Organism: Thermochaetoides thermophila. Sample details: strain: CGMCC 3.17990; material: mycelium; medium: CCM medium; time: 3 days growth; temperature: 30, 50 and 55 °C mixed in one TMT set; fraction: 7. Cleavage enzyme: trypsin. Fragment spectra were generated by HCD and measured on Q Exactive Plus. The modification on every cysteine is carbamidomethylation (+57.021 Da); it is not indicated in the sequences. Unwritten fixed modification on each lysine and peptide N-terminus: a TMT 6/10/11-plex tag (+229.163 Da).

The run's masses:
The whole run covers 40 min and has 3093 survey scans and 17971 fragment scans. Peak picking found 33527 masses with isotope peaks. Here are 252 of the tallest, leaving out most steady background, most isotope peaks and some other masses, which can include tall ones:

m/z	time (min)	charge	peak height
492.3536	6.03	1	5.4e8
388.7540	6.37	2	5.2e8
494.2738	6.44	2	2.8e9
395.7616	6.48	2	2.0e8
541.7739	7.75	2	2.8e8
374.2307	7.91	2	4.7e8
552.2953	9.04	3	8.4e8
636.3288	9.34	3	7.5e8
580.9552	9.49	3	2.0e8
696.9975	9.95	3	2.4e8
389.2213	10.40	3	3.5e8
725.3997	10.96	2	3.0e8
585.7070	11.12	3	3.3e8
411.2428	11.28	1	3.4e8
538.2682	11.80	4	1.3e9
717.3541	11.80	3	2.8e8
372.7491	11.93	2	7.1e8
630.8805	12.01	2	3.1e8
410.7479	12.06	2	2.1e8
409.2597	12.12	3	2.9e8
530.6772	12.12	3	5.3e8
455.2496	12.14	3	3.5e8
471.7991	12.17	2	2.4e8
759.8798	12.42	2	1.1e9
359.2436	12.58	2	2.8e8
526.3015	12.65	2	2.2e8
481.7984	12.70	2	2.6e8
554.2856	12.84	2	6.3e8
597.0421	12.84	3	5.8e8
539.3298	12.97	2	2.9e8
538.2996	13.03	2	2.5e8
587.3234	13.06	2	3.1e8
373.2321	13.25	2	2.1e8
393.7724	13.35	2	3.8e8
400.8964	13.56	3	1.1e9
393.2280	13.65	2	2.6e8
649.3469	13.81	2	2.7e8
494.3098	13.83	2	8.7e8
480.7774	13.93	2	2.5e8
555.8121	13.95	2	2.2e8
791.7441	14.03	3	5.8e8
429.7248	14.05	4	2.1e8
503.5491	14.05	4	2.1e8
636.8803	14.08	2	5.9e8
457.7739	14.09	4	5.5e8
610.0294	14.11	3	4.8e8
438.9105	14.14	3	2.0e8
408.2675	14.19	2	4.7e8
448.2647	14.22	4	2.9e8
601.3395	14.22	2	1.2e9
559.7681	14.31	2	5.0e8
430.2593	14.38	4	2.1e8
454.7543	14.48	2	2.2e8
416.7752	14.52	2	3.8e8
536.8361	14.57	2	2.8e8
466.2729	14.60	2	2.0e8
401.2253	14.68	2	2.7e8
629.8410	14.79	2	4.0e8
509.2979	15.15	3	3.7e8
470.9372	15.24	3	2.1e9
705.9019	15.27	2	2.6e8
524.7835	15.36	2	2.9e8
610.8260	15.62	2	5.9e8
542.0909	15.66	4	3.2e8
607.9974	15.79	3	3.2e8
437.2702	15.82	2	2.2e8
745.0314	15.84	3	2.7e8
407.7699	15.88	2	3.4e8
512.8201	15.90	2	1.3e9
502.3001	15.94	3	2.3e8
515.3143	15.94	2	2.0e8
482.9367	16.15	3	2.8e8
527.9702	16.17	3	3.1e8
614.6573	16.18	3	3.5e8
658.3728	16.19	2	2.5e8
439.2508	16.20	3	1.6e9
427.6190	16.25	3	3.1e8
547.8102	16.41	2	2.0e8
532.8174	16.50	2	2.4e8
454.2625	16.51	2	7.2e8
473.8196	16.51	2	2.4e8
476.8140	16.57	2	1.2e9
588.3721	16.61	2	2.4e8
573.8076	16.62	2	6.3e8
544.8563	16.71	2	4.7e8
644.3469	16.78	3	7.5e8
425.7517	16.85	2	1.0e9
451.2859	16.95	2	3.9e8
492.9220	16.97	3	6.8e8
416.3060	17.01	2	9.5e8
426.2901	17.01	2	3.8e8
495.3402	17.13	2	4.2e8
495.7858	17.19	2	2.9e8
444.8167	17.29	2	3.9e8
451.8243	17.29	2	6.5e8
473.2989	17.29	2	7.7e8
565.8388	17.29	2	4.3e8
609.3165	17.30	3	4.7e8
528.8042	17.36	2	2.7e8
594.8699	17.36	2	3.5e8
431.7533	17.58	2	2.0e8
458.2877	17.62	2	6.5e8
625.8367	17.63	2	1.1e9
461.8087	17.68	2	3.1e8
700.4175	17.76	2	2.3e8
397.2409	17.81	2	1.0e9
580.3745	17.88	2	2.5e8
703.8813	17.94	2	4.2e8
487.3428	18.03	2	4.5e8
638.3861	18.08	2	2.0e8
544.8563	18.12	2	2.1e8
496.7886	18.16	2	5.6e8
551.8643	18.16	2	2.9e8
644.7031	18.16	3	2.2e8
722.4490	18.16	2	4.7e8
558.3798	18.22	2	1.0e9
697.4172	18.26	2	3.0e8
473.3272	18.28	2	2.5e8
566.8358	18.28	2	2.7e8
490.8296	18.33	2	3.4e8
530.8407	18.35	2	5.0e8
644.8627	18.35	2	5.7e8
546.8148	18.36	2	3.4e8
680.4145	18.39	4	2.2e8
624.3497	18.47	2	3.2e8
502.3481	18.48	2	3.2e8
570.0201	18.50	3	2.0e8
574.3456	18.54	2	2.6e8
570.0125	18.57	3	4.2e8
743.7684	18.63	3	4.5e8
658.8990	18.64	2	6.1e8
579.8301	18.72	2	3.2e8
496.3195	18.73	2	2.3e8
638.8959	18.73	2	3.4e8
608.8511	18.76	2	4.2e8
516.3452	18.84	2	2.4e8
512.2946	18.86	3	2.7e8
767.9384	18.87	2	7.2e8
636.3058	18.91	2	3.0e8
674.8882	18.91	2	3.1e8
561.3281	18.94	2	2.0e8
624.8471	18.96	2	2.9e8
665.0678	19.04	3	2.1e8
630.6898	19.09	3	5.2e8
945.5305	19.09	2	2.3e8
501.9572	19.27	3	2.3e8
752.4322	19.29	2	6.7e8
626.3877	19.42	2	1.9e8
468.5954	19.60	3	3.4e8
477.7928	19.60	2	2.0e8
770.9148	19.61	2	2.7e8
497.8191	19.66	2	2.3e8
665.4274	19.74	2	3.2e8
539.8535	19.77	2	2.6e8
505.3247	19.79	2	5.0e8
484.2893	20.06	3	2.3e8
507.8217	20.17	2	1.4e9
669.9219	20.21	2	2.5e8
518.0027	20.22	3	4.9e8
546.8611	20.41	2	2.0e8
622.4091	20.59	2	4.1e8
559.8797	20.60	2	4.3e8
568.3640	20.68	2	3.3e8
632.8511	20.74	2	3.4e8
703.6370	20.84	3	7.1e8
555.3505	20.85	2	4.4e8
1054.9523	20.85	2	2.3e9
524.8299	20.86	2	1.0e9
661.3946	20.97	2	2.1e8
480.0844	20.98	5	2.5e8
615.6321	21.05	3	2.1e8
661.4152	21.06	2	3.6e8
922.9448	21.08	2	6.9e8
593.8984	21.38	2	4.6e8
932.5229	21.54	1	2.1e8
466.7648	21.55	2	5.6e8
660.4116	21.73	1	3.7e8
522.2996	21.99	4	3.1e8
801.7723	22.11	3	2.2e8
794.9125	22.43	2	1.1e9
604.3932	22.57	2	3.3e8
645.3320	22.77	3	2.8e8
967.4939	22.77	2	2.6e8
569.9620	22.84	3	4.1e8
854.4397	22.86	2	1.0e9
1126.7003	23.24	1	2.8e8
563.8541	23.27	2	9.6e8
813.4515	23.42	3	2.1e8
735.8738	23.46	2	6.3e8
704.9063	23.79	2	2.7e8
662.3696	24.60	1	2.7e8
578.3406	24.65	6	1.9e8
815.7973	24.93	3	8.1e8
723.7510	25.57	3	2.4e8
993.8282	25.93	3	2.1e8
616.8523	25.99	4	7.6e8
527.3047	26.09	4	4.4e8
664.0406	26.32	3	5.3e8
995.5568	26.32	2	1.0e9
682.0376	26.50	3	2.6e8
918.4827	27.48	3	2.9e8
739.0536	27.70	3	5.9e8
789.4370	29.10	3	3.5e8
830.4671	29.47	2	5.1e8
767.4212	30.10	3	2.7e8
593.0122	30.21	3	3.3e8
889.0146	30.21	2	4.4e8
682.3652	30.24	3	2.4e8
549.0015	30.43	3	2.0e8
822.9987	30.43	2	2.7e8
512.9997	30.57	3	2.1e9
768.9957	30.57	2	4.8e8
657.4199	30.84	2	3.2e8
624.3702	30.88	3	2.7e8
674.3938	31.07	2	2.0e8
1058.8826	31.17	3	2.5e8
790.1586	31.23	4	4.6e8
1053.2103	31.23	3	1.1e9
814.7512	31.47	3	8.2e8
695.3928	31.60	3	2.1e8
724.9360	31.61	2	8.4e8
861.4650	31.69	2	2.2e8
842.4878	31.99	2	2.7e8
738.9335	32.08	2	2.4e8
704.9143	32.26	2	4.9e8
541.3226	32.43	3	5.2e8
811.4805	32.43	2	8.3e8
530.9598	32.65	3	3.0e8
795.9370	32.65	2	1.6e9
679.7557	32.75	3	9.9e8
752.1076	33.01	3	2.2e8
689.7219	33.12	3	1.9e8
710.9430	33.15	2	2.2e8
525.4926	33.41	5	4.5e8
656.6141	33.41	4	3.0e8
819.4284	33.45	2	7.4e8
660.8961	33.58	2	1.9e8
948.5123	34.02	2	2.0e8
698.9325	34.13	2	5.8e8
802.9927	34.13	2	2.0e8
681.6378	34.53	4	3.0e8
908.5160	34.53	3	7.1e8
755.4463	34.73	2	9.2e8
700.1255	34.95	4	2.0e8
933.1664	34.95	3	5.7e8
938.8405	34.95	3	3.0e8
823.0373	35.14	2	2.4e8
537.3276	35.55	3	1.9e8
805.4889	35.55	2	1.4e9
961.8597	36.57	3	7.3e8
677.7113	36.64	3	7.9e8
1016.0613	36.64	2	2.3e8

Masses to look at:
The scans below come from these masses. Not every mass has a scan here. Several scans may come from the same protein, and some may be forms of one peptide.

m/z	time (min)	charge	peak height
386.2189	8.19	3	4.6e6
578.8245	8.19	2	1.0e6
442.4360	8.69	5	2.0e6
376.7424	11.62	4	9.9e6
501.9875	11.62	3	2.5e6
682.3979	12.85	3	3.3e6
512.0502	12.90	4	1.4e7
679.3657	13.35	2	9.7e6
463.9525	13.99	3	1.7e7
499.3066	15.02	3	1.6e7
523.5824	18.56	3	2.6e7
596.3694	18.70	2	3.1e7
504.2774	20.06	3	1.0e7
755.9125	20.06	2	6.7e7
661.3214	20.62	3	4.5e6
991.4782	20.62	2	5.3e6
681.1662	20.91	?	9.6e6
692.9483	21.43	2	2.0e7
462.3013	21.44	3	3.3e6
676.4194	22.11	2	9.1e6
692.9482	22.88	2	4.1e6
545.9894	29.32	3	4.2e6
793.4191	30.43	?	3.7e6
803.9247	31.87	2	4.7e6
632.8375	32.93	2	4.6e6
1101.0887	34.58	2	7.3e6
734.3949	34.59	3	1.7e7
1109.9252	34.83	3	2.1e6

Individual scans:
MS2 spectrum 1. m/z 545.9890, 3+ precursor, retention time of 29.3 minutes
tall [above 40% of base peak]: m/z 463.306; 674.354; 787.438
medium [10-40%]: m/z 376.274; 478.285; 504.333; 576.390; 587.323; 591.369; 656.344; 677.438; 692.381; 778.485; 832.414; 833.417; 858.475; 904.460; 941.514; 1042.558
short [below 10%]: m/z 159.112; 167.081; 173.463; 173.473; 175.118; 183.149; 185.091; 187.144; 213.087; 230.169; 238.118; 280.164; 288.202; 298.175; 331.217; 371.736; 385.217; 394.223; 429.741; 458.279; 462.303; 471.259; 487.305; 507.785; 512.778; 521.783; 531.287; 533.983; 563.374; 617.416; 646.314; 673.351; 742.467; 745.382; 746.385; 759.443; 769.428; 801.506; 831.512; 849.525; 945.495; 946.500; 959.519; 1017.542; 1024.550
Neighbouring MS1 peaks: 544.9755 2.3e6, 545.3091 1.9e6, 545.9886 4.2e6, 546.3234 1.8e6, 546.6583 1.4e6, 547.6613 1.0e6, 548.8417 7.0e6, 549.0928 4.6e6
Marked peaks: 230.169 (intact tag) | 376.274 (y1) | 458.279 (b2) | 463.306 (y2) | 576.390 (y3) | 587.323 (b3) | 656.344 (b4-18) | 674.354 (b4) | 677.438 (y4) | 759.443 (a5) | 769.428 (b5-18) | 778.485 (y5) | 787.438 (b5) | 831.512 (y6-18) | 849.525 (y6) | 858.475 (b6) | 941.514 (b7-18) | 959.519 (b7) | 1042.558 (b8-18)
Candidate: DLESIATTLSK
Chance of being right: 99%
Source protein: Uncharacterized protein (CTHT_0063700, G0SEG8, Chaetomium thermophilum)
Further peaks fit a co-eluting peptide: TFIPLSVDNELR (3+, m/z 544.98): 175.118 (y1) | 288.202 (y2) | 478.285 (b2) | 531.287 (y4) | 591.369 (b3) | 646.314 (y5) | 745.382 (y6) | 801.506 (b5) | 832.414 (y7) | 945.495 (y8)

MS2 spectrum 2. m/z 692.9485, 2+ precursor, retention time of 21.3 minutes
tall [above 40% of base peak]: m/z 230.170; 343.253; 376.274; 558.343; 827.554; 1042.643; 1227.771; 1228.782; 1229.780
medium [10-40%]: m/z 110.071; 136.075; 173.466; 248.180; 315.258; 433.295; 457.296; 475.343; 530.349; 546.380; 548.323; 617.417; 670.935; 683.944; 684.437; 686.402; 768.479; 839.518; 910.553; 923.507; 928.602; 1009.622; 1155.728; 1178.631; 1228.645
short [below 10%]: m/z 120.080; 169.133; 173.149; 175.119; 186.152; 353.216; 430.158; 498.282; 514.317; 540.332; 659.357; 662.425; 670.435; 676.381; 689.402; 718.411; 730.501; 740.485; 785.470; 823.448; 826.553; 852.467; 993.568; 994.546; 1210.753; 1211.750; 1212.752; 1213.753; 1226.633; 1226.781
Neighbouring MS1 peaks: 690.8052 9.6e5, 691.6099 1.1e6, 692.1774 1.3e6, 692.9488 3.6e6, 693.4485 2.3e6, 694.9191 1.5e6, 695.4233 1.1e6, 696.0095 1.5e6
Marked peaks: 230.170 (intact tag) | 315.258 (a1) | 343.253 (b1) | 353.216 (int(PIAA)) | 376.274 (y1) | 457.296 (b2) | 475.343 (y2) | 530.349 (a3) | 540.332 (b3-18) | 546.380 (y3) | 558.343 (b3) | 617.417 (y4) | 683.944 (parent-18^2) | 684.437 (parent-17^2) | 730.501 (y5) | 740.485 (a5) | 768.479 (b5) | 827.554 (y6) | 839.518 (b6) | 910.553 (b7) | 928.602 (y7) | 1009.622 (b8) | 1042.643 (y8)
Candidate: LNTPIAAVK
Chance of being right: 99%
Source protein: Eukaryotic translation initiation factor 5B (CTHT_0029840, G0S8G9, Chaetomium thermophilum)

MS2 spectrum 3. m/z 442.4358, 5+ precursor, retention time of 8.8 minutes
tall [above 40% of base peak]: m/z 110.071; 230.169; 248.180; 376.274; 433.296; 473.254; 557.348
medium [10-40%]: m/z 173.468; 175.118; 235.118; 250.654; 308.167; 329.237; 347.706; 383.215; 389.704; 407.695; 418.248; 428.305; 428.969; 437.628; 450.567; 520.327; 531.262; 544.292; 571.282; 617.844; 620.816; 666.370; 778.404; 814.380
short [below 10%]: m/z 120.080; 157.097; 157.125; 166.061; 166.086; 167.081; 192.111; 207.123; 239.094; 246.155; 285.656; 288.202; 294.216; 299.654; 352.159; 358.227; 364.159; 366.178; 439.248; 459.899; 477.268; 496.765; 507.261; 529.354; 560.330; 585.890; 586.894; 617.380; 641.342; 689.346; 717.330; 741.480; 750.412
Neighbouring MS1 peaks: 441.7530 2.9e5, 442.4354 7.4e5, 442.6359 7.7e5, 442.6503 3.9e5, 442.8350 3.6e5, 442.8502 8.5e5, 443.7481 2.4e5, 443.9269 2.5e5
Marked peaks: 110.071 (imm. H) | 207.123 (int(PH-28)) | 230.169 (intact tag) | 235.118 (int(PH)) | 352.159 (int(HVD)) | 358.227 (b1) | 364.159 (int(PHE)) | 366.178 (int(HEV)) | 376.274 (y1) | 389.704 (b5^2) | 433.296 (y2) | 459.899 (b10^3) | 473.254 (b2) | 520.327 (y3) | 531.262 (b12^3) | 544.292 (b3) | 571.282 (b8^2) | 617.380 (y4) | 620.816 (b9^2) | 641.342 (b4) | 689.346 (b10^2) | 750.412 (a5) | 778.404 (b5)
Candidate: QDAPHPHEVHVDPSGK
Chance of being right: 99%
Source protein: Uncharacterized protein (CTHT_0040250, G0S8T3, Chaetomium thermophilum)

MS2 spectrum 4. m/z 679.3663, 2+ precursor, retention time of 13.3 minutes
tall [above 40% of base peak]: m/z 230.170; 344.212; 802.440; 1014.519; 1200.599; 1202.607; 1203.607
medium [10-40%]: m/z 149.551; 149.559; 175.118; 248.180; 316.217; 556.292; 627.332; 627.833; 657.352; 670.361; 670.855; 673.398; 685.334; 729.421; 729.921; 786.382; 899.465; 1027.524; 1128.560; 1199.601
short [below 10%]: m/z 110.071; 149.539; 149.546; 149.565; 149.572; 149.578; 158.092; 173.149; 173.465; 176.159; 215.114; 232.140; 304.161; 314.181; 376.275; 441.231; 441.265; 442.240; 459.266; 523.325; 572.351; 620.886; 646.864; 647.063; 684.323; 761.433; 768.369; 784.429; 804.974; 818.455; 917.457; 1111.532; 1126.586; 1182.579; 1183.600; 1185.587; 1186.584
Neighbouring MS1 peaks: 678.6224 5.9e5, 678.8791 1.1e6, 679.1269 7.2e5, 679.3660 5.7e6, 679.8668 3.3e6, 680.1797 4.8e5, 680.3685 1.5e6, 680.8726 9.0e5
Marked peaks: 158.092 (y1-17) | 175.118 (y1) | 215.114 (y2-17) | 230.170 (intact tag) | 232.140 (y2) | 314.181 (y3-17) | 316.217 (a1) | 344.212 (b1) | 441.265 (b2) | 442.240 (y4-17) | 459.266 (y4) | 556.292 (b3) | 572.351 (y5) | 670.361 (parent-18^2) | 670.855 (parent-17^2) | 673.398 (y6) | 685.334 (b4) | 768.369 (b5-18) | 784.429 (y7-18) | 786.382 (b5) | 802.440 (y7) | 899.465 (b6) | 1014.519 (y9) | 1027.524 (b7) | 1126.586 (b8)
Candidate: NPDETIQVGR
Chance of being right: 99%
Source protein: Plasma membrane channel protein (CTHT_0032840, G0S5G1, Chaetomium thermophilum)

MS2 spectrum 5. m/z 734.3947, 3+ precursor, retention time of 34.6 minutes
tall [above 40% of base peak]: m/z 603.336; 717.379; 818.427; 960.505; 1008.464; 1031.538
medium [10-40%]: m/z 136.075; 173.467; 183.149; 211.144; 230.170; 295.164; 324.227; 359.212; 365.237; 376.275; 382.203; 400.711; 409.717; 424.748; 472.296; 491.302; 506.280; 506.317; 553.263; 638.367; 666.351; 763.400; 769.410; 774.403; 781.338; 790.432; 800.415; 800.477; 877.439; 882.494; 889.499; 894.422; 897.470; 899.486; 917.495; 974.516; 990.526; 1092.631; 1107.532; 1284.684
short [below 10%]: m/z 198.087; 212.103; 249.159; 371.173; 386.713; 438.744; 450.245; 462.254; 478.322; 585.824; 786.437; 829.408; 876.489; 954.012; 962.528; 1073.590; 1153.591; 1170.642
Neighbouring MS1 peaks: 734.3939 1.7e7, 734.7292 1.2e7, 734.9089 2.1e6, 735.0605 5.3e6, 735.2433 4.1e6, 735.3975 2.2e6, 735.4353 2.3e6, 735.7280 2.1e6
Marked peaks: 230.170 (intact tag) | 324.227 (int(PII)) | 359.212 (b1) | 376.275 (y1) | 491.302 (y2) | 506.280 (b2) | 638.367 (y3) | 769.410 (y4) | 781.338 (b4) | 882.494 (y5) | 894.422 (b5) | 1008.464 (b6) | 1092.631 (y7) | 1107.532 (b7)
Candidate: EFCDLNVPIIMFDK isolated at M+2
Chance of being right: 99%
Source protein: Cytidine deaminase (CTHT_0057810, G0SCN0, Chaetomium thermophilum)

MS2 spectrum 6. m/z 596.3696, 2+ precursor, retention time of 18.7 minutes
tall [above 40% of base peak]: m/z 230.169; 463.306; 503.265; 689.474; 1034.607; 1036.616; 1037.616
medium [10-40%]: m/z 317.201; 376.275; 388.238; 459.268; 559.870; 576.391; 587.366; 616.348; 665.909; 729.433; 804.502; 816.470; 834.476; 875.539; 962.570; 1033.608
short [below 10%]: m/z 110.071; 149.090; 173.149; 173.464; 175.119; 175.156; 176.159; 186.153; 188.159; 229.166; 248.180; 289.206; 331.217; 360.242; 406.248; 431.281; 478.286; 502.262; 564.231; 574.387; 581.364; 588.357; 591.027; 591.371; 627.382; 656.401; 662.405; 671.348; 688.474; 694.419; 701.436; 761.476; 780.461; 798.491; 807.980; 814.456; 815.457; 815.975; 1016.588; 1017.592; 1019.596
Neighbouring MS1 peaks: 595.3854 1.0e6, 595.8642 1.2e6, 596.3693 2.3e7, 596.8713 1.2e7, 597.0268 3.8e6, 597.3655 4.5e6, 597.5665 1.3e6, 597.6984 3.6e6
Marked peaks: 230.169 (intact tag) | 289.206 (a1) | 317.201 (b1) | 360.242 (a2) | 376.275 (y1) | 388.238 (b2) | 463.306 (y2) | 503.265 (b3) | 576.391 (y3) | 587.366 (parent-18^2) | 588.357 (a4) | 616.348 (b4) | 689.474 (y4) | 701.436 (a5) | 729.433 (b5) | 804.502 (y5) | 816.470 (b6) | 875.539 (y6)
Candidate: SADLLSK
Chance of being right: 99%
Source protein: non-specific serine/threonine protein kinase (CTHT_0004130, G0RZT6, Chaetomium thermophilum)

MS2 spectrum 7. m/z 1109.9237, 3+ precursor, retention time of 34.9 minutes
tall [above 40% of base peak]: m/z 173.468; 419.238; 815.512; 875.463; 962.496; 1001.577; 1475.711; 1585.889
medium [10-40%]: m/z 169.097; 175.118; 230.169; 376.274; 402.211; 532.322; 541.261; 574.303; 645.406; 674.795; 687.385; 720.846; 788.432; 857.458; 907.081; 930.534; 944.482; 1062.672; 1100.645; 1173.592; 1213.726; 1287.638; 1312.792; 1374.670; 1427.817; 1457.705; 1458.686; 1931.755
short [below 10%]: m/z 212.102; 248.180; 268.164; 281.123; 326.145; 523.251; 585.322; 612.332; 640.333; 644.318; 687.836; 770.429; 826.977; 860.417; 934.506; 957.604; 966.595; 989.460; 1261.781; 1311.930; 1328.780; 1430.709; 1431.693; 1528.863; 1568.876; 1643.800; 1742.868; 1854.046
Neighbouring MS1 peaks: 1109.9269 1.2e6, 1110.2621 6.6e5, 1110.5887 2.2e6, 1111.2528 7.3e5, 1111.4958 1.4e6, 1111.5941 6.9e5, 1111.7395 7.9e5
Marked peaks: 169.097 (int(PA)) | 175.118 (y1) | 212.102 (int(PN)) | 230.169 (intact tag) | 268.164 (int(PAV)) | 326.145 (int(PNN)) | 402.211 (y3-17) | 419.238 (y3) | 532.322 (y4) | 541.261 (int(PAVGTD)) | 574.303 (b4) | 645.406 (y5) | 687.385 (b5) | 770.429 (b6-18) | 788.432 (b6) | 815.512 (y7) | 857.458 (b7-18) | 875.463 (b7) | 930.534 (y8) | 934.506 (a8) | 944.482 (b8-18) | 962.496 (b8) | 1001.577 (y9) | 1100.645 (y10) | 1173.592 (b10) | 1213.726 (y11) | 1287.638 (b11) | 1312.792 (y12) | 1374.670 (b12) | 1427.817 (y13) | 1457.705 (b13-18) | 1458.686 (b13-17) | 1475.711 (b13) | 1528.863 (y14) | 1585.889 (y15) | 1643.800 (b15) | 1742.868 (b16)
Candidate: TGGEITSSPNNSTPAVGTDVLVADGLLLPFR
Chance of being right: 99%
Source protein: Methyltransferase type 11 domain-containing protein (CTHT_0008400, G0S016, Chaetomium thermophilum)

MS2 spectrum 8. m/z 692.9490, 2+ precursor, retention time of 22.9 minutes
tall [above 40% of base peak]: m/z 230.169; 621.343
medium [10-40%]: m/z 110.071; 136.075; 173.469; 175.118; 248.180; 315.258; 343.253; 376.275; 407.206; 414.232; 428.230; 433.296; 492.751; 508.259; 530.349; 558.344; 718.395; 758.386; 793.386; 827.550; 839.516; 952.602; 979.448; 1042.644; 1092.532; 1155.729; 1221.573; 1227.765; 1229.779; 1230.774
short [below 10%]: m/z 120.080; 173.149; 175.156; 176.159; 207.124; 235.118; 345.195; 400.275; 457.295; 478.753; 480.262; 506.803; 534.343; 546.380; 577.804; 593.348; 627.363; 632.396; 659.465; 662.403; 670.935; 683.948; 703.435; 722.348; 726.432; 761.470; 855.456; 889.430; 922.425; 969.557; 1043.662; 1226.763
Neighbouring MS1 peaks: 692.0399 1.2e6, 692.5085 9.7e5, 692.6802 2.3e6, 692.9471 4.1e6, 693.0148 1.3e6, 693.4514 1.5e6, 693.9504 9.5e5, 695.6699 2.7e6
The same precursor as scan 2, but 2 min later. Recurring here: scan 2's b1, b2, b3, b6, y1, y3, y6 and y8.
Marked peaks: 230.169 (intact tag) | 315.258 (a1) | 343.253 (b1) | 376.275 (y1) | 457.295 (b2) | 530.349 (a3) | 546.380 (y3) | 558.344 (b3) | 683.948 (parent-18^2) | 827.550 (y6) | 839.516 (b6) | 1042.644 (y8)
Candidate: LNTPIAAVK
Chance of being right: 85%
Alternatives: LNTPAIAVK (prob. 5%)
These differ by one swap of neighbours.
Source protein: Eukaryotic translation initiation factor 5B (CTHT_0029840, G0S8G9, Chaetomium thermophilum)
Further peaks fit a co-eluting peptide: DYLPHELGEATVDTMR (3+, m/z 692.68): 175.118 (y1) | 407.206 (y3) | 508.259 (b2) | 621.343 (b3) | 718.395 (b4) | 722.348 (y6) | 793.386 (y7) | 855.456 (b5) | 922.425 (y8) | 979.448 (y9) | 1092.532 (y10) | 1221.573 (y11)

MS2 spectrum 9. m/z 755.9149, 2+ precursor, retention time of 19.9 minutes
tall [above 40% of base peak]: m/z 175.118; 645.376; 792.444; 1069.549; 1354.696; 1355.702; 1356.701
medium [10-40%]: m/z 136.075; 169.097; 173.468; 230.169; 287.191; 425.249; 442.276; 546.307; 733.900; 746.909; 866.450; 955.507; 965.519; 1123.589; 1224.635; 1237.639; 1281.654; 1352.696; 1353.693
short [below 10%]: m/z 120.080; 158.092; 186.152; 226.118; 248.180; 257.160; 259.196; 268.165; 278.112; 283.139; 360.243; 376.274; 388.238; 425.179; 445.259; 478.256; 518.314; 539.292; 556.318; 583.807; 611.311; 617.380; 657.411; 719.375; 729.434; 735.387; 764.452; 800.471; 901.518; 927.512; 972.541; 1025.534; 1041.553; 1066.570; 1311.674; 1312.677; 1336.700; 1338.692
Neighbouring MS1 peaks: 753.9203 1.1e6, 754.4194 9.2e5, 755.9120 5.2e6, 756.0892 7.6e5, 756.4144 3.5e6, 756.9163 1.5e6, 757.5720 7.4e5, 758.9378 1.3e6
Marked peaks: 120.080 (imm. F) | 136.075 (imm. Y) | 158.092 (y1-17) | 169.097 (int(PA)) | 175.118 (y1) | 230.169 (intact tag) | 257.160 (y2-17) | 259.196 (a1) | 268.165 (int(PAV)) | 278.112 (int(YN)) | 283.139 (int(NPA)) | 287.191 (b1) | 360.243 (a2) | 388.238 (b2) | 425.179 (int(FYN)) | 425.249 (y4-17) | 442.276 (y4) | 445.259 (b3) | 518.314 (a4) | 539.292 (y5-17) | 546.307 (b4) | 556.318 (y5) | 617.380 (a5) | 645.376 (b5) | 719.375 (y6) | 746.909 (parent-18^2) | 764.452 (a6) | 792.444 (b6) | 866.450 (y7) | 927.512 (a7) | 955.507 (b7) | 965.519 (y8) | 1041.553 (a8) | 1066.570 (y9) | 1069.549 (b8) | 1123.589 (y10) | 1224.635 (y11) | 1237.639 (b10) | 1336.700 (b11)
Candidate: GTGTVFYNPAVR
Chance of being right: 99%
Source protein: K Homology domain-containing protein (CTHT_0025510, G0S5Z9, Chaetomium thermophilum)

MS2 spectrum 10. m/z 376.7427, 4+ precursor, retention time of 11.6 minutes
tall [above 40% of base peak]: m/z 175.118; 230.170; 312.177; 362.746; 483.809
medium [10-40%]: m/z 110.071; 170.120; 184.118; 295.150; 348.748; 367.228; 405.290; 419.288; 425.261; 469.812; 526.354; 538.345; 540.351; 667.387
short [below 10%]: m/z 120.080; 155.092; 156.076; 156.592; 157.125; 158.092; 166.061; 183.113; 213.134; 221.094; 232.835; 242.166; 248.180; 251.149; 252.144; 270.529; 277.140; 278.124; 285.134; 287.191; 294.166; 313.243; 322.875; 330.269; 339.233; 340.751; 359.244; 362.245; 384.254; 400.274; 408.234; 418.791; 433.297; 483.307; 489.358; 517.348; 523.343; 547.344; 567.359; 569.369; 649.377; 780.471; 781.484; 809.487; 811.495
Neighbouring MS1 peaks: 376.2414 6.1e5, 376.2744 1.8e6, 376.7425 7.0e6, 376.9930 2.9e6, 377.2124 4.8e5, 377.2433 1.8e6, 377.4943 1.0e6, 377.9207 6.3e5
Marked peaks: 110.071 (imm. H) | 156.592 (y2^2) | 158.092 (y1-17) | 175.118 (y1) | 184.118 (b1^2) | 213.134 (y3^2) | 230.170 (intact tag) | 242.166 (b2^3) | 251.149 (int(LH)) | 294.166 (y2-18) | 295.150 (y2-17) | 312.177 (y2) | 322.875 (b4^3) | 339.233 (a1) | 362.746 (b2^2) | 367.228 (b1) | 408.234 (y3-17) | 419.288 (b3^2) | 425.261 (y3) | 483.809 (b4^2) | 538.345 (y4) | 540.351 (b5^2) | 569.369 (y7^2) | 649.377 (y5-18) | 667.387 (y5) | 780.471 (y6)
Candidate: HKLELLHR
Chance of being right: 99%
Source protein: Voltage-gated chloride channel-like protein (CTHT_0070490, G0SHL8, Chaetomium thermophilum)

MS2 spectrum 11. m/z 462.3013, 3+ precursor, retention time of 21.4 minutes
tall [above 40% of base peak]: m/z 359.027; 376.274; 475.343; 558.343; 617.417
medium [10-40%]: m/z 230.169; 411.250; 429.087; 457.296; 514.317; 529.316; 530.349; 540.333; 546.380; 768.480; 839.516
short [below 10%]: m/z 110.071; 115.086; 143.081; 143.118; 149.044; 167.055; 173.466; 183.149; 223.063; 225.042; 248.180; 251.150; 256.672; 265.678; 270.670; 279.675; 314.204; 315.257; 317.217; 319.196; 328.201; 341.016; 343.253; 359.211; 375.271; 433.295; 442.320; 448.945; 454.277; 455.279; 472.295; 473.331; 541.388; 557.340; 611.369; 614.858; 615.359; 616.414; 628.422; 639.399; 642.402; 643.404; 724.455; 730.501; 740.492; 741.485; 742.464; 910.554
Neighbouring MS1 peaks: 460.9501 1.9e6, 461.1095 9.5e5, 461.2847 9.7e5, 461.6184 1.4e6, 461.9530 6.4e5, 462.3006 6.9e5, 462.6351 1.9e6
Same neutral mass as scan 2, in a different charge state and at about the same time. Recurring here: scan 2's b5, b6, b7, y1, y2, y3, y4 and y5.
Marked peaks: 115.086 (int(AA-28)) | 143.081 (int(AA)) | 230.169 (intact tag) | 315.257 (a1) | 343.253 (b1) | 376.274 (y1) | 457.296 (b2) | 475.343 (y2) | 530.349 (a3) | 540.333 (b3-18) | 546.380 (y3) | 558.343 (b3) | 617.417 (y4) | 730.501 (y5) | 768.480 (b5) | 839.516 (b6) | 910.554 (b7)
Candidate: LNTPIAAVK
Chance of being right: 99%
Source protein: Eukaryotic translation initiation factor 5B (CTHT_0029840, G0S8G9, Chaetomium thermophilum)

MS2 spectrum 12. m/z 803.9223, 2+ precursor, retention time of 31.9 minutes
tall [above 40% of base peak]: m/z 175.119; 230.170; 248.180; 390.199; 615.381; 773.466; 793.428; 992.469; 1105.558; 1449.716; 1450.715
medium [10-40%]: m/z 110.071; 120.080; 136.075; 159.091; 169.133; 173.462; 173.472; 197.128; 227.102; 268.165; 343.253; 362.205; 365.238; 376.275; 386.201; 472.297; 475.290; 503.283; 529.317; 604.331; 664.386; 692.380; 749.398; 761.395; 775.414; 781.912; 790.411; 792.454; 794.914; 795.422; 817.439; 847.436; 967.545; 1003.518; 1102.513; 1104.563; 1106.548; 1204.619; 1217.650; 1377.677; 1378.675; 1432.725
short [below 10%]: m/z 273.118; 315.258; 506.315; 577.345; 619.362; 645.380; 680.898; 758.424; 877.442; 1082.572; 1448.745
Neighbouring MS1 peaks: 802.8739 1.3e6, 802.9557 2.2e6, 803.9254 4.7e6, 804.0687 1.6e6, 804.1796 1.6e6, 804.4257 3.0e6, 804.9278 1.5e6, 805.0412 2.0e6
Marked peaks: 159.091 (imm. W) | 175.119 (y1) | 230.170 (intact tag) | 273.118 (y2-17) | 362.205 (a1) | 386.201 (y3-17) | 390.199 (b1) | 475.290 (a2) | 503.283 (b2) | 604.331 (b3) | 615.381 (y5) | 790.411 (b4) | 794.914 (parent-18^2) | 795.422 (parent-18^2 iso1) | 817.439 (y7) | 877.442 (b5) | 992.469 (b6) | 1003.518 (y8) | 1104.563 (y9) | 1105.558 (b7) | 1204.619 (b8) | 1217.650 (y10) | 1432.725 (b10)
Candidate: CLTWSDIVLDR
Chance of being right: 99%
Source protein: Uncharacterized protein (CTHT_0063700, G0SEG8, Chaetomium thermophilum)

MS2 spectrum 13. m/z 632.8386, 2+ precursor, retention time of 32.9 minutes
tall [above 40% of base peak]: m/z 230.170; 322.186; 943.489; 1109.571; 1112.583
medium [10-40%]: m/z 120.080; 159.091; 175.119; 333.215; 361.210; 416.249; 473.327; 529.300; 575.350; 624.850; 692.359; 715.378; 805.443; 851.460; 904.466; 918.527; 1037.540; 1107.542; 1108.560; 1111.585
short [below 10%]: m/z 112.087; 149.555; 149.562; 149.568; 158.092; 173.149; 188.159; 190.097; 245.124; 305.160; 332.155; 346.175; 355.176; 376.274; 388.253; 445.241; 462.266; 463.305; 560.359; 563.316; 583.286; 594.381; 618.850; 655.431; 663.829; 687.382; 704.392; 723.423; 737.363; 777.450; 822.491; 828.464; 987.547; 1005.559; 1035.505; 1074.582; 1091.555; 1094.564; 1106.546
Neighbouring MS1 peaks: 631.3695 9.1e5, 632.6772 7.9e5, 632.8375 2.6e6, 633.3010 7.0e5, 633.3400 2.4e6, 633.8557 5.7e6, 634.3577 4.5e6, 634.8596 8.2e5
Marked peaks: 112.087 (imm. R-17) | 120.080 (imm. F) | 158.092 (y1-17) | 159.091 (imm. W) | 175.119 (y1) | 230.170 (intact tag) | 305.160 (y2-17) | 322.186 (y2) | 333.215 (a1) | 355.176 (int(PAW)) | 361.210 (b1) | 529.300 (b3) | 583.286 (int(PAWLD)) | 687.382 (a4) | 715.378 (b4) | 828.464 (b5) | 904.466 (y7) | 943.489 (b6)
Candidate: MPAWLDFR
Chance of being right: 99%
Source protein: Uncharacterized protein (CTHT_0040250, G0S8T3, Chaetomium thermophilum)

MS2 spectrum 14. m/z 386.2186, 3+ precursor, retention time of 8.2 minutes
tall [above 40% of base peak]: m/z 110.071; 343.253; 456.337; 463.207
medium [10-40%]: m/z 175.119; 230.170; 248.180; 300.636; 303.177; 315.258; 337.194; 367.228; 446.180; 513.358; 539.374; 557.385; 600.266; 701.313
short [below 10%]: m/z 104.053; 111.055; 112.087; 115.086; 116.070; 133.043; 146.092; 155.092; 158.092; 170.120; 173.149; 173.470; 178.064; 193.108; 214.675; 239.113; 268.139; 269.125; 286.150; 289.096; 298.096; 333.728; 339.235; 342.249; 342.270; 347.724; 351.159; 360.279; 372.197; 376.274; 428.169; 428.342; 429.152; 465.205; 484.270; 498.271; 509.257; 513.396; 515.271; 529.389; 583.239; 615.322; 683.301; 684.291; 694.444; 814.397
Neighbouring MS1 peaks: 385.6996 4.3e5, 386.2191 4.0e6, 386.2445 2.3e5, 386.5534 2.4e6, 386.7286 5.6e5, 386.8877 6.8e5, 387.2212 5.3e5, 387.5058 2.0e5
Marked peaks: 110.071 (imm. H) | 112.087 (imm. R-17) | 133.043 (imm. C(cam)) | 158.092 (y1-17) | 175.119 (y1) | 230.170 (intact tag) | 239.113 (int(TH)) | 286.150 (y2-17) | 289.096 (int(CQ)) | 298.096 (int(HC)) | 300.636 (y4^2) | 303.177 (y2) | 315.258 (a1) | 343.253 (b1) | 347.724 (b4^2) | 351.159 (y5^2) | 428.342 (a2) | 446.180 (y3-17) | 456.337 (b2) | 463.207 (y3) | 529.389 (a3) | 539.374 (b3-18) | 557.385 (b3) | 583.239 (y4-17) | 600.266 (y4) | 683.301 (y5-18) | 684.291 (y5-17) | 694.444 (b4) | 701.313 (y5) | 814.397 (y6)
Candidate: IITHCQR
Chance of being right: 99%
Source protein: Plasma membrane channel protein (CTHT_0032840, G0S5G1, Chaetomium thermophilum)

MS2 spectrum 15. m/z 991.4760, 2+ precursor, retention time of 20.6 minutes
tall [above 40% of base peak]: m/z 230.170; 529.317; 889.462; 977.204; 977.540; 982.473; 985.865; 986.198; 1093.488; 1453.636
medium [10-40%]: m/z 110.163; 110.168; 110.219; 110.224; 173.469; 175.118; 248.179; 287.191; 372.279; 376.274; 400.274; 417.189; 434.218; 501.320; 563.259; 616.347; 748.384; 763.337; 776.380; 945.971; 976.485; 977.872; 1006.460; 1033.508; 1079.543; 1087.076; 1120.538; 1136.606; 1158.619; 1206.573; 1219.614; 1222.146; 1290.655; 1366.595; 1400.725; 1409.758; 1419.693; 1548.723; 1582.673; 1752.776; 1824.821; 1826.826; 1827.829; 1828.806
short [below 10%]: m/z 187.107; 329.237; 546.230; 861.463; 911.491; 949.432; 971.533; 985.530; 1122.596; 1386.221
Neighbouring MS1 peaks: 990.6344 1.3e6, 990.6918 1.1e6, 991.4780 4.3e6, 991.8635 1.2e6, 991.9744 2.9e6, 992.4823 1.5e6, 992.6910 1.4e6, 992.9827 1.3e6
Marked peaks: 175.118 (y1) | 187.107 (int(SV)) | 230.170 (intact tag) | 287.191 (b1) | 372.279 (a2) | 400.274 (b2) | 417.189 (y3-17) | 434.218 (y3) | 501.320 (a3) | 529.317 (b3) | 546.230 (y4-17) | 563.259 (y4) | 616.347 (b4) | 748.384 (a5) | 763.337 (y6) | 776.380 (b5) | 861.463 (a6) | 889.462 (b6) | 949.432 (y8) | 976.485 (b7) | 982.473 (parent-18^2) | 1006.460 (y9) | 1033.508 (b8) | 1093.488 (y10) | 1120.538 (b9) | 1206.573 (y11) | 1219.614 (b10) | 1290.655 (b11) | 1366.595 (y12) | 1419.693 (b12) | 1453.636 (y13) | 1548.723 (b13) | 1582.673 (y14)
Candidate: GLESCISGSVAEECVR
Chance of being right: 99%
Source protein: Proline dehydrogenase (CTHT_0074640, G0SI62, Chaetomium thermophilum)

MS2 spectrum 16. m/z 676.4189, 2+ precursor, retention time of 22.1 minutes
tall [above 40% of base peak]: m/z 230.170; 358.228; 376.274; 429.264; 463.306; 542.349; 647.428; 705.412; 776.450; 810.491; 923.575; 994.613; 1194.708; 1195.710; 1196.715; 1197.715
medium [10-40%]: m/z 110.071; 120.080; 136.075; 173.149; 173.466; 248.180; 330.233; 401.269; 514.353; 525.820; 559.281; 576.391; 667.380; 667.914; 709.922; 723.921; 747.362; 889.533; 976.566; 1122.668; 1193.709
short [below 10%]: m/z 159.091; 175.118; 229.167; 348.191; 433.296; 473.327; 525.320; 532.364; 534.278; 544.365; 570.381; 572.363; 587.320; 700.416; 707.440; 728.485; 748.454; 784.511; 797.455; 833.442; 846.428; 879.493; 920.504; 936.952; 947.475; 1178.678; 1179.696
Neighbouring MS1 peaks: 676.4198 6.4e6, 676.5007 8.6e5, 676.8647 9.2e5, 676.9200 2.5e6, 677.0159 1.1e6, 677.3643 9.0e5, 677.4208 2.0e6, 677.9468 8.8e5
Marked peaks: 136.075 (imm. Y) | 230.170 (intact tag) | 330.233 (a1) | 348.191 (int(ALY)) | 358.228 (b1) | 376.274 (y1) | 401.269 (a2) | 429.264 (b2) | 463.306 (y2) | 514.353 (a3) | 525.320 (b3-17) | 542.349 (b3) | 576.391 (y3) | 647.428 (y4) | 705.412 (b4) | 748.454 (a5) | 776.450 (b5) | 810.491 (y5) | 889.533 (b6) | 923.575 (y6) | 976.566 (b7) | 994.613 (y7)
Candidate: QALYALSK
Chance of being right: 99%
Source protein: Proline dehydrogenase (CTHT_0074640, G0SI62, Chaetomium thermophilum)

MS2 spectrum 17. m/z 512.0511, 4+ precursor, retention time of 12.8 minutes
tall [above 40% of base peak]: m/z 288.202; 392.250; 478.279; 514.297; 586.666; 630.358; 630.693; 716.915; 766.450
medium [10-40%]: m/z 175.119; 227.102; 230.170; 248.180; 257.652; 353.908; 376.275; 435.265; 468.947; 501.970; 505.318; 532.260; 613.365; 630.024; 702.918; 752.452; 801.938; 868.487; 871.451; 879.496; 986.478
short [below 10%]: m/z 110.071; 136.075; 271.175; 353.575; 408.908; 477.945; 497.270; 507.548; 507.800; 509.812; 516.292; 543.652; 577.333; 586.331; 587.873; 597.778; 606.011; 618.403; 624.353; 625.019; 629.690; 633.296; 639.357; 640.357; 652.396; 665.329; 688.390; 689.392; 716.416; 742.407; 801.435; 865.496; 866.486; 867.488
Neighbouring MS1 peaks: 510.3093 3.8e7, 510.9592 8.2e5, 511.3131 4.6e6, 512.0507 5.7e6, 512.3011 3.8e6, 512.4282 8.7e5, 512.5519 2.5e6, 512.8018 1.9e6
Marked peaks: 175.119 (y1) | 227.102 (int(PE)) | 230.170 (intact tag) | 257.652 (y4^2) | 271.175 (y2-17) | 288.202 (y2) | 353.908 (b3^3) | 392.250 (b4^3) | 435.265 (b5^3) | 478.279 (b6^3) | 497.270 (y4-17) | 507.548 (parent-18^4) | 507.800 (parent-18^4 iso1) | 514.297 (y4) | 543.652 (b8^3) | 586.666 (b9^3) | 587.873 (b4^2) | 613.365 (y5) | 652.396 (b5^2) | 716.915 (b6^2) | 742.407 (y6) | 766.450 (b7^2) | 871.451 (y7) | 879.496 (b9^2) | 986.478 (y8)
Candidate: KKDDEEVPEIR
Chance of being right: 99%
Source protein: Eukaryotic translation initiation factor 5B (CTHT_0029840, G0S8G9, Chaetomium thermophilum)

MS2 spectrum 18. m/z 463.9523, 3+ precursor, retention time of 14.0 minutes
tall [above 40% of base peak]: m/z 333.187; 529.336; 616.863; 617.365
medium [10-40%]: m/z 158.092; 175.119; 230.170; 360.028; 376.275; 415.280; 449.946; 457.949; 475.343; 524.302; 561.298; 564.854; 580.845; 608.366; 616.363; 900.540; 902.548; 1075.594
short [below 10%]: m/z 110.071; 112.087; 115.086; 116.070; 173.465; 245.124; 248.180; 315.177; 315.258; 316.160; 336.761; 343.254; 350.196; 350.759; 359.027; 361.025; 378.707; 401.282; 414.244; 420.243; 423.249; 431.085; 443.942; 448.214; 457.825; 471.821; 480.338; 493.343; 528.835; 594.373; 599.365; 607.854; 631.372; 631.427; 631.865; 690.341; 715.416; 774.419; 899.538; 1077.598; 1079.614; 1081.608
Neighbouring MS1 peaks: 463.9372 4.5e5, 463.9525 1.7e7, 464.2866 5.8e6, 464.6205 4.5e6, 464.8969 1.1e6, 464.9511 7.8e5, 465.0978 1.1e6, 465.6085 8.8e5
Marked peaks: 112.087 (imm. R-17) | 158.092 (y1-17) | 175.119 (y1) | 230.170 (intact tag) | 245.124 (y2-17) | 315.177 (y3-18) | 315.258 (a1) | 316.160 (y3-17) | 333.187 (y3) | 343.254 (b1) | 350.759 (b2^2) | 415.280 (b3^2) | 448.214 (y4) | 457.949 (parent-18^3) | 471.821 (b4^2) | 524.302 (y7^2) | 529.336 (b5^2) | 561.298 (y5) | 564.854 (b6^2) | 599.365 (b7-18^2) | 608.366 (b7^2) | 690.341 (y6) | 715.416 (int(KEID))
Candidate: LKEIDASR
Chance of being right: 99%
Source protein: Uncharacterized protein (CTHT_0063700, G0SEG8, Chaetomium thermophilum)

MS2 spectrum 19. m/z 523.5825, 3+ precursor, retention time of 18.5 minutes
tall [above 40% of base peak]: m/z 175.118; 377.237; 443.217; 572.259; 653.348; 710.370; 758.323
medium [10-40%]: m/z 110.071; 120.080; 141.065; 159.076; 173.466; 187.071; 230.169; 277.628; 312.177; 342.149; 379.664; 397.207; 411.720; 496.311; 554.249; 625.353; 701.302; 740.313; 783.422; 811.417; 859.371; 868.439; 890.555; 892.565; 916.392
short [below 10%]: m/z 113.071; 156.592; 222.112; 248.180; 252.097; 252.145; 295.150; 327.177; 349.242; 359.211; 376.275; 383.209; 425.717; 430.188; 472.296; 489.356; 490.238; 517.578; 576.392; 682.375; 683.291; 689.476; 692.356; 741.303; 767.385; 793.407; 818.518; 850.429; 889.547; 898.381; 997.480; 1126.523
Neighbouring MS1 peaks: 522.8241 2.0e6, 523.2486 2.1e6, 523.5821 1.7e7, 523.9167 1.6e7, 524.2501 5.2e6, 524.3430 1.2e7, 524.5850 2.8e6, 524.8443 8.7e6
Marked peaks: 110.071 (imm. H) | 120.080 (imm. F) | 141.065 (int(GT-18)) | 156.592 (y2^2) | 159.076 (int(GT)) | 175.118 (y1) | 187.071 (int(EG)) | 222.112 (y3^2) | 230.169 (intact tag) | 277.628 (y4-18^2) | 295.150 (y2-17) | 312.177 (y2) | 342.149 (y5-18^2) | 349.242 (a1) | 377.237 (b1) | 379.664 (y6^2) | 430.188 (y7^2) | 443.217 (y3) | 496.311 (a2) | 517.578 (parent-18^3) | 554.249 (y4-18) | 572.259 (y4) | 625.353 (a3) | 653.348 (b3) | 682.375 (a4) | 683.291 (y5-18) | 692.356 (b4-18) | 701.302 (y5) | 710.370 (b4) | 740.313 (y6-18) | 741.303 (y6-17) | 758.323 (y6) | 783.422 (a5) | 793.407 (b5-18) | 811.417 (b5) | 850.429 (b6-18) | 859.371 (y7) | 868.439 (b6) | 898.381 (y8-18) | 916.392 (y8) | 997.480 (b7) | 1126.523 (b8)
Candidate: FFEGTGEEMHR
Chance of being right: 99%
Source protein: hydroxyacylglutathione hydrolase (CTHT_0066070, G0SGE8, Chaetomium thermophilum)

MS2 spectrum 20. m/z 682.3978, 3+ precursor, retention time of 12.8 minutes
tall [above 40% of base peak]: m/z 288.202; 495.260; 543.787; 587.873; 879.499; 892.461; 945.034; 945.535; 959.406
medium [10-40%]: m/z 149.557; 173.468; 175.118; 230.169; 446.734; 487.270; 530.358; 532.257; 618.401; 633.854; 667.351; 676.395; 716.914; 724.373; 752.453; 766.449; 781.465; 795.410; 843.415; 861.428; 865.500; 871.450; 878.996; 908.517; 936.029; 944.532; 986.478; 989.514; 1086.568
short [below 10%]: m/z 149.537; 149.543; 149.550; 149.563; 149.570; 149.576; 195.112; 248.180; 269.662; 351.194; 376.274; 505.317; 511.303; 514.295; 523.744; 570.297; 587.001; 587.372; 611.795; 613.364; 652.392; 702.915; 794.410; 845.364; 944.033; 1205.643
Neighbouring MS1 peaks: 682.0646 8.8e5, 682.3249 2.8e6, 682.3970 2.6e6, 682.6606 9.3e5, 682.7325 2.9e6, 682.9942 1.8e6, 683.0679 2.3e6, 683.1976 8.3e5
Same neutral mass as scan 17, in a different charge state and at about the same time. Shared peaks include scan 17's b7^2, b9^2, y1, y2, y4, y5, y7 and y8.
Marked peaks: 175.118 (y1) | 230.169 (intact tag) | 288.202 (y2) | 514.295 (y4) | 530.358 (b3^2) | 587.873 (b4^2) | 613.364 (y5) | 652.392 (b5^2) | 676.395 (parent-18^3) | 716.914 (b6^2) | 766.449 (b7^2) | 871.450 (y7) | 879.499 (b9^2) | 936.029 (b10^2) | 986.478 (y8)
Candidate: KKDDEEVPEIR
Chance of being right: 99%
Source protein: Eukaryotic translation initiation factor 5B (CTHT_0029840, G0S8G9, Chaetomium thermophilum)

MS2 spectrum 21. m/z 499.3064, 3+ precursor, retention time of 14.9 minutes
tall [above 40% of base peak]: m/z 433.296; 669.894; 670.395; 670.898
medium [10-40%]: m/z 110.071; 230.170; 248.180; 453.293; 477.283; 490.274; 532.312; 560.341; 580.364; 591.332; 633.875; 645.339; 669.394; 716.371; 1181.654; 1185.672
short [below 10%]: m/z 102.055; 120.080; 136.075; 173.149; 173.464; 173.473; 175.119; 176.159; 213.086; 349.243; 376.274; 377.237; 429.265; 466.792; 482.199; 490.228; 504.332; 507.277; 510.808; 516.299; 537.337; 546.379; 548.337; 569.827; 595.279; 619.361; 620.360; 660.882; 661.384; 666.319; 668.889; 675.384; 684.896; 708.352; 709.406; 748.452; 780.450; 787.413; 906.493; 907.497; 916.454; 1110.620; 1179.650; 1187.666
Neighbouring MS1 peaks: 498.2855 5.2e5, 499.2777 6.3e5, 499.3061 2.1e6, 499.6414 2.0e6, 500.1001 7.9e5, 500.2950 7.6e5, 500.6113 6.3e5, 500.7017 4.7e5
Marked peaks: 120.080 (imm. F) | 230.170 (intact tag) | 349.243 (a1) | 376.274 (y1) | 377.237 (b1) | 433.296 (y2) | 453.293 (y4^2) | 510.808 (y5^2) | 532.312 (b5^2) | 560.341 (y6^2) | 591.332 (b3) | 748.452 (parent^2)
Candidate: FVDKDGK
Chance of being right: 99%
Source protein: Uncharacterized protein (CTHT_0063700, G0SEG8, Chaetomium thermophilum)

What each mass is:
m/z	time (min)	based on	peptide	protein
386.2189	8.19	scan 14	IITHCQR	Plasma membrane channel protein (G0S5G1)
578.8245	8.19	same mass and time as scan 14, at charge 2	IITHCQR	Plasma membrane channel protein (G0S5G1)
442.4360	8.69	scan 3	QDAPHPHEVHVDPSGK	Uncharacterized protein (G0S8T3)
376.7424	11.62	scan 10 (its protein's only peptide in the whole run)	HKLELLHR	Voltage-gated chloride channel-like protein (G0SHL8) (rests on one peptide)
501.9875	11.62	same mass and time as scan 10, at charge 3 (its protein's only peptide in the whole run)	HKLELLHR	Voltage-gated chloride channel-like protein (G0SHL8) (rests on one peptide)
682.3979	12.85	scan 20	KKDDEEVPEIR	CTHT_0029840
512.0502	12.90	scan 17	KKDDEEVPEIR	CTHT_0029840
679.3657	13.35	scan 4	NPDETIQVGR	Plasma membrane channel protein (G0S5G1)
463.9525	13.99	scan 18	LKEIDASR	Uncharacterized protein (G0SEG8)
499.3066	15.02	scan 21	FVDKDGK	Uncharacterized protein (G0SEG8)
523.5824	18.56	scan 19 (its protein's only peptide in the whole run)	FFEGTGEEMHR	hydroxyacylglutathione hydrolase (G0SGE8) (rests on one peptide)
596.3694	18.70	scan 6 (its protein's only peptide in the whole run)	SADLLSK	non-specific serine/threonine protein kinase (G0RZT6) (rests on one peptide)
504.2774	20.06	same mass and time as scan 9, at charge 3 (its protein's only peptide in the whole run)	GTGTVFYNPAVR	K Homology domain-containing protein (G0S5Z9) (rests on one peptide)
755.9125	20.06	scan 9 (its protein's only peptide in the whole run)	GTGTVFYNPAVR	K Homology domain-containing protein (G0S5Z9) (rests on one peptide)
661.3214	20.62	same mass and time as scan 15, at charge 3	GLESCISGSVAEECVR	Proline dehydrogenase (G0SI62)
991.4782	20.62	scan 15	GLESCISGSVAEECVR	Proline dehydrogenase (G0SI62)
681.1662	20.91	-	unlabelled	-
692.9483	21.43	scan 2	LNTPIAAVK	CTHT_0029840
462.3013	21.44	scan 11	LNTPIAAVK	CTHT_0029840
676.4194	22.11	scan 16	QALYALSK	Proline dehydrogenase (G0SI62)
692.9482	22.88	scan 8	LNTPIAAVK	CTHT_0029840
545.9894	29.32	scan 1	DLESIATTLSK	Uncharacterized protein (G0SEG8)
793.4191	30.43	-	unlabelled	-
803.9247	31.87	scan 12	CLTWSDIVLDR	Uncharacterized protein (G0SEG8)
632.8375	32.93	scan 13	MPAWLDFR	Uncharacterized protein (G0S8T3)
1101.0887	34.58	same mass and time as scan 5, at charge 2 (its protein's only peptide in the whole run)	EFCDLNVPIIMFDK isolated at M+2	Cytidine deaminase (G0SCN0) (rests on one peptide)
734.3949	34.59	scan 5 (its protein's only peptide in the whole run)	EFCDLNVPIIMFDK isolated at M+2	Cytidine deaminase (G0SCN0) (rests on one peptide)
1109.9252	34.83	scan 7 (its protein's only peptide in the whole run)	TGGEITSSPNNSTPAVGTDVLVADGLLLPFR	Methyltransferase type 11 domain-containing protein (G0S016) (rests on one peptide)

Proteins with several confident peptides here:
- Scans 1, 12, 18 and 21: 4 peptides of Uncharacterized protein (CTHT_0063700, G0SEG8, Chaetomium thermophilum). These scans cover residues 123-133, 213-220, 225-231 and 246-256 of its 452 residues.
- Scans 2, 8, 11, 17 and 20: 2 peptides of Eukaryotic translation initiation factor 5B (CTHT_0029840, G0S8G9, Chaetomium thermophilum). These scans cover residues 130-140 and 1011-1019 of its 1116 residues.
- Scans 3 and 13: 2 peptides of Uncharacterized protein (CTHT_0040250, G0S8T3, Chaetomium thermophilum). These scans cover residues 53-60 and 140-155 of its 365 residues.
- Scans 4 and 14: 2 peptides of Plasma membrane channel protein (CTHT_0032840, G0S5G1, Chaetomium thermophilum). These scans cover residues 561-567 and 720-729 of its 743 residues.
- Scans 15 and 16: 2 peptides of Proline dehydrogenase (CTHT_0074640, G0SI62, Chaetomium thermophilum). These scans cover residues 73-88 and 121-128 of its 387 residues.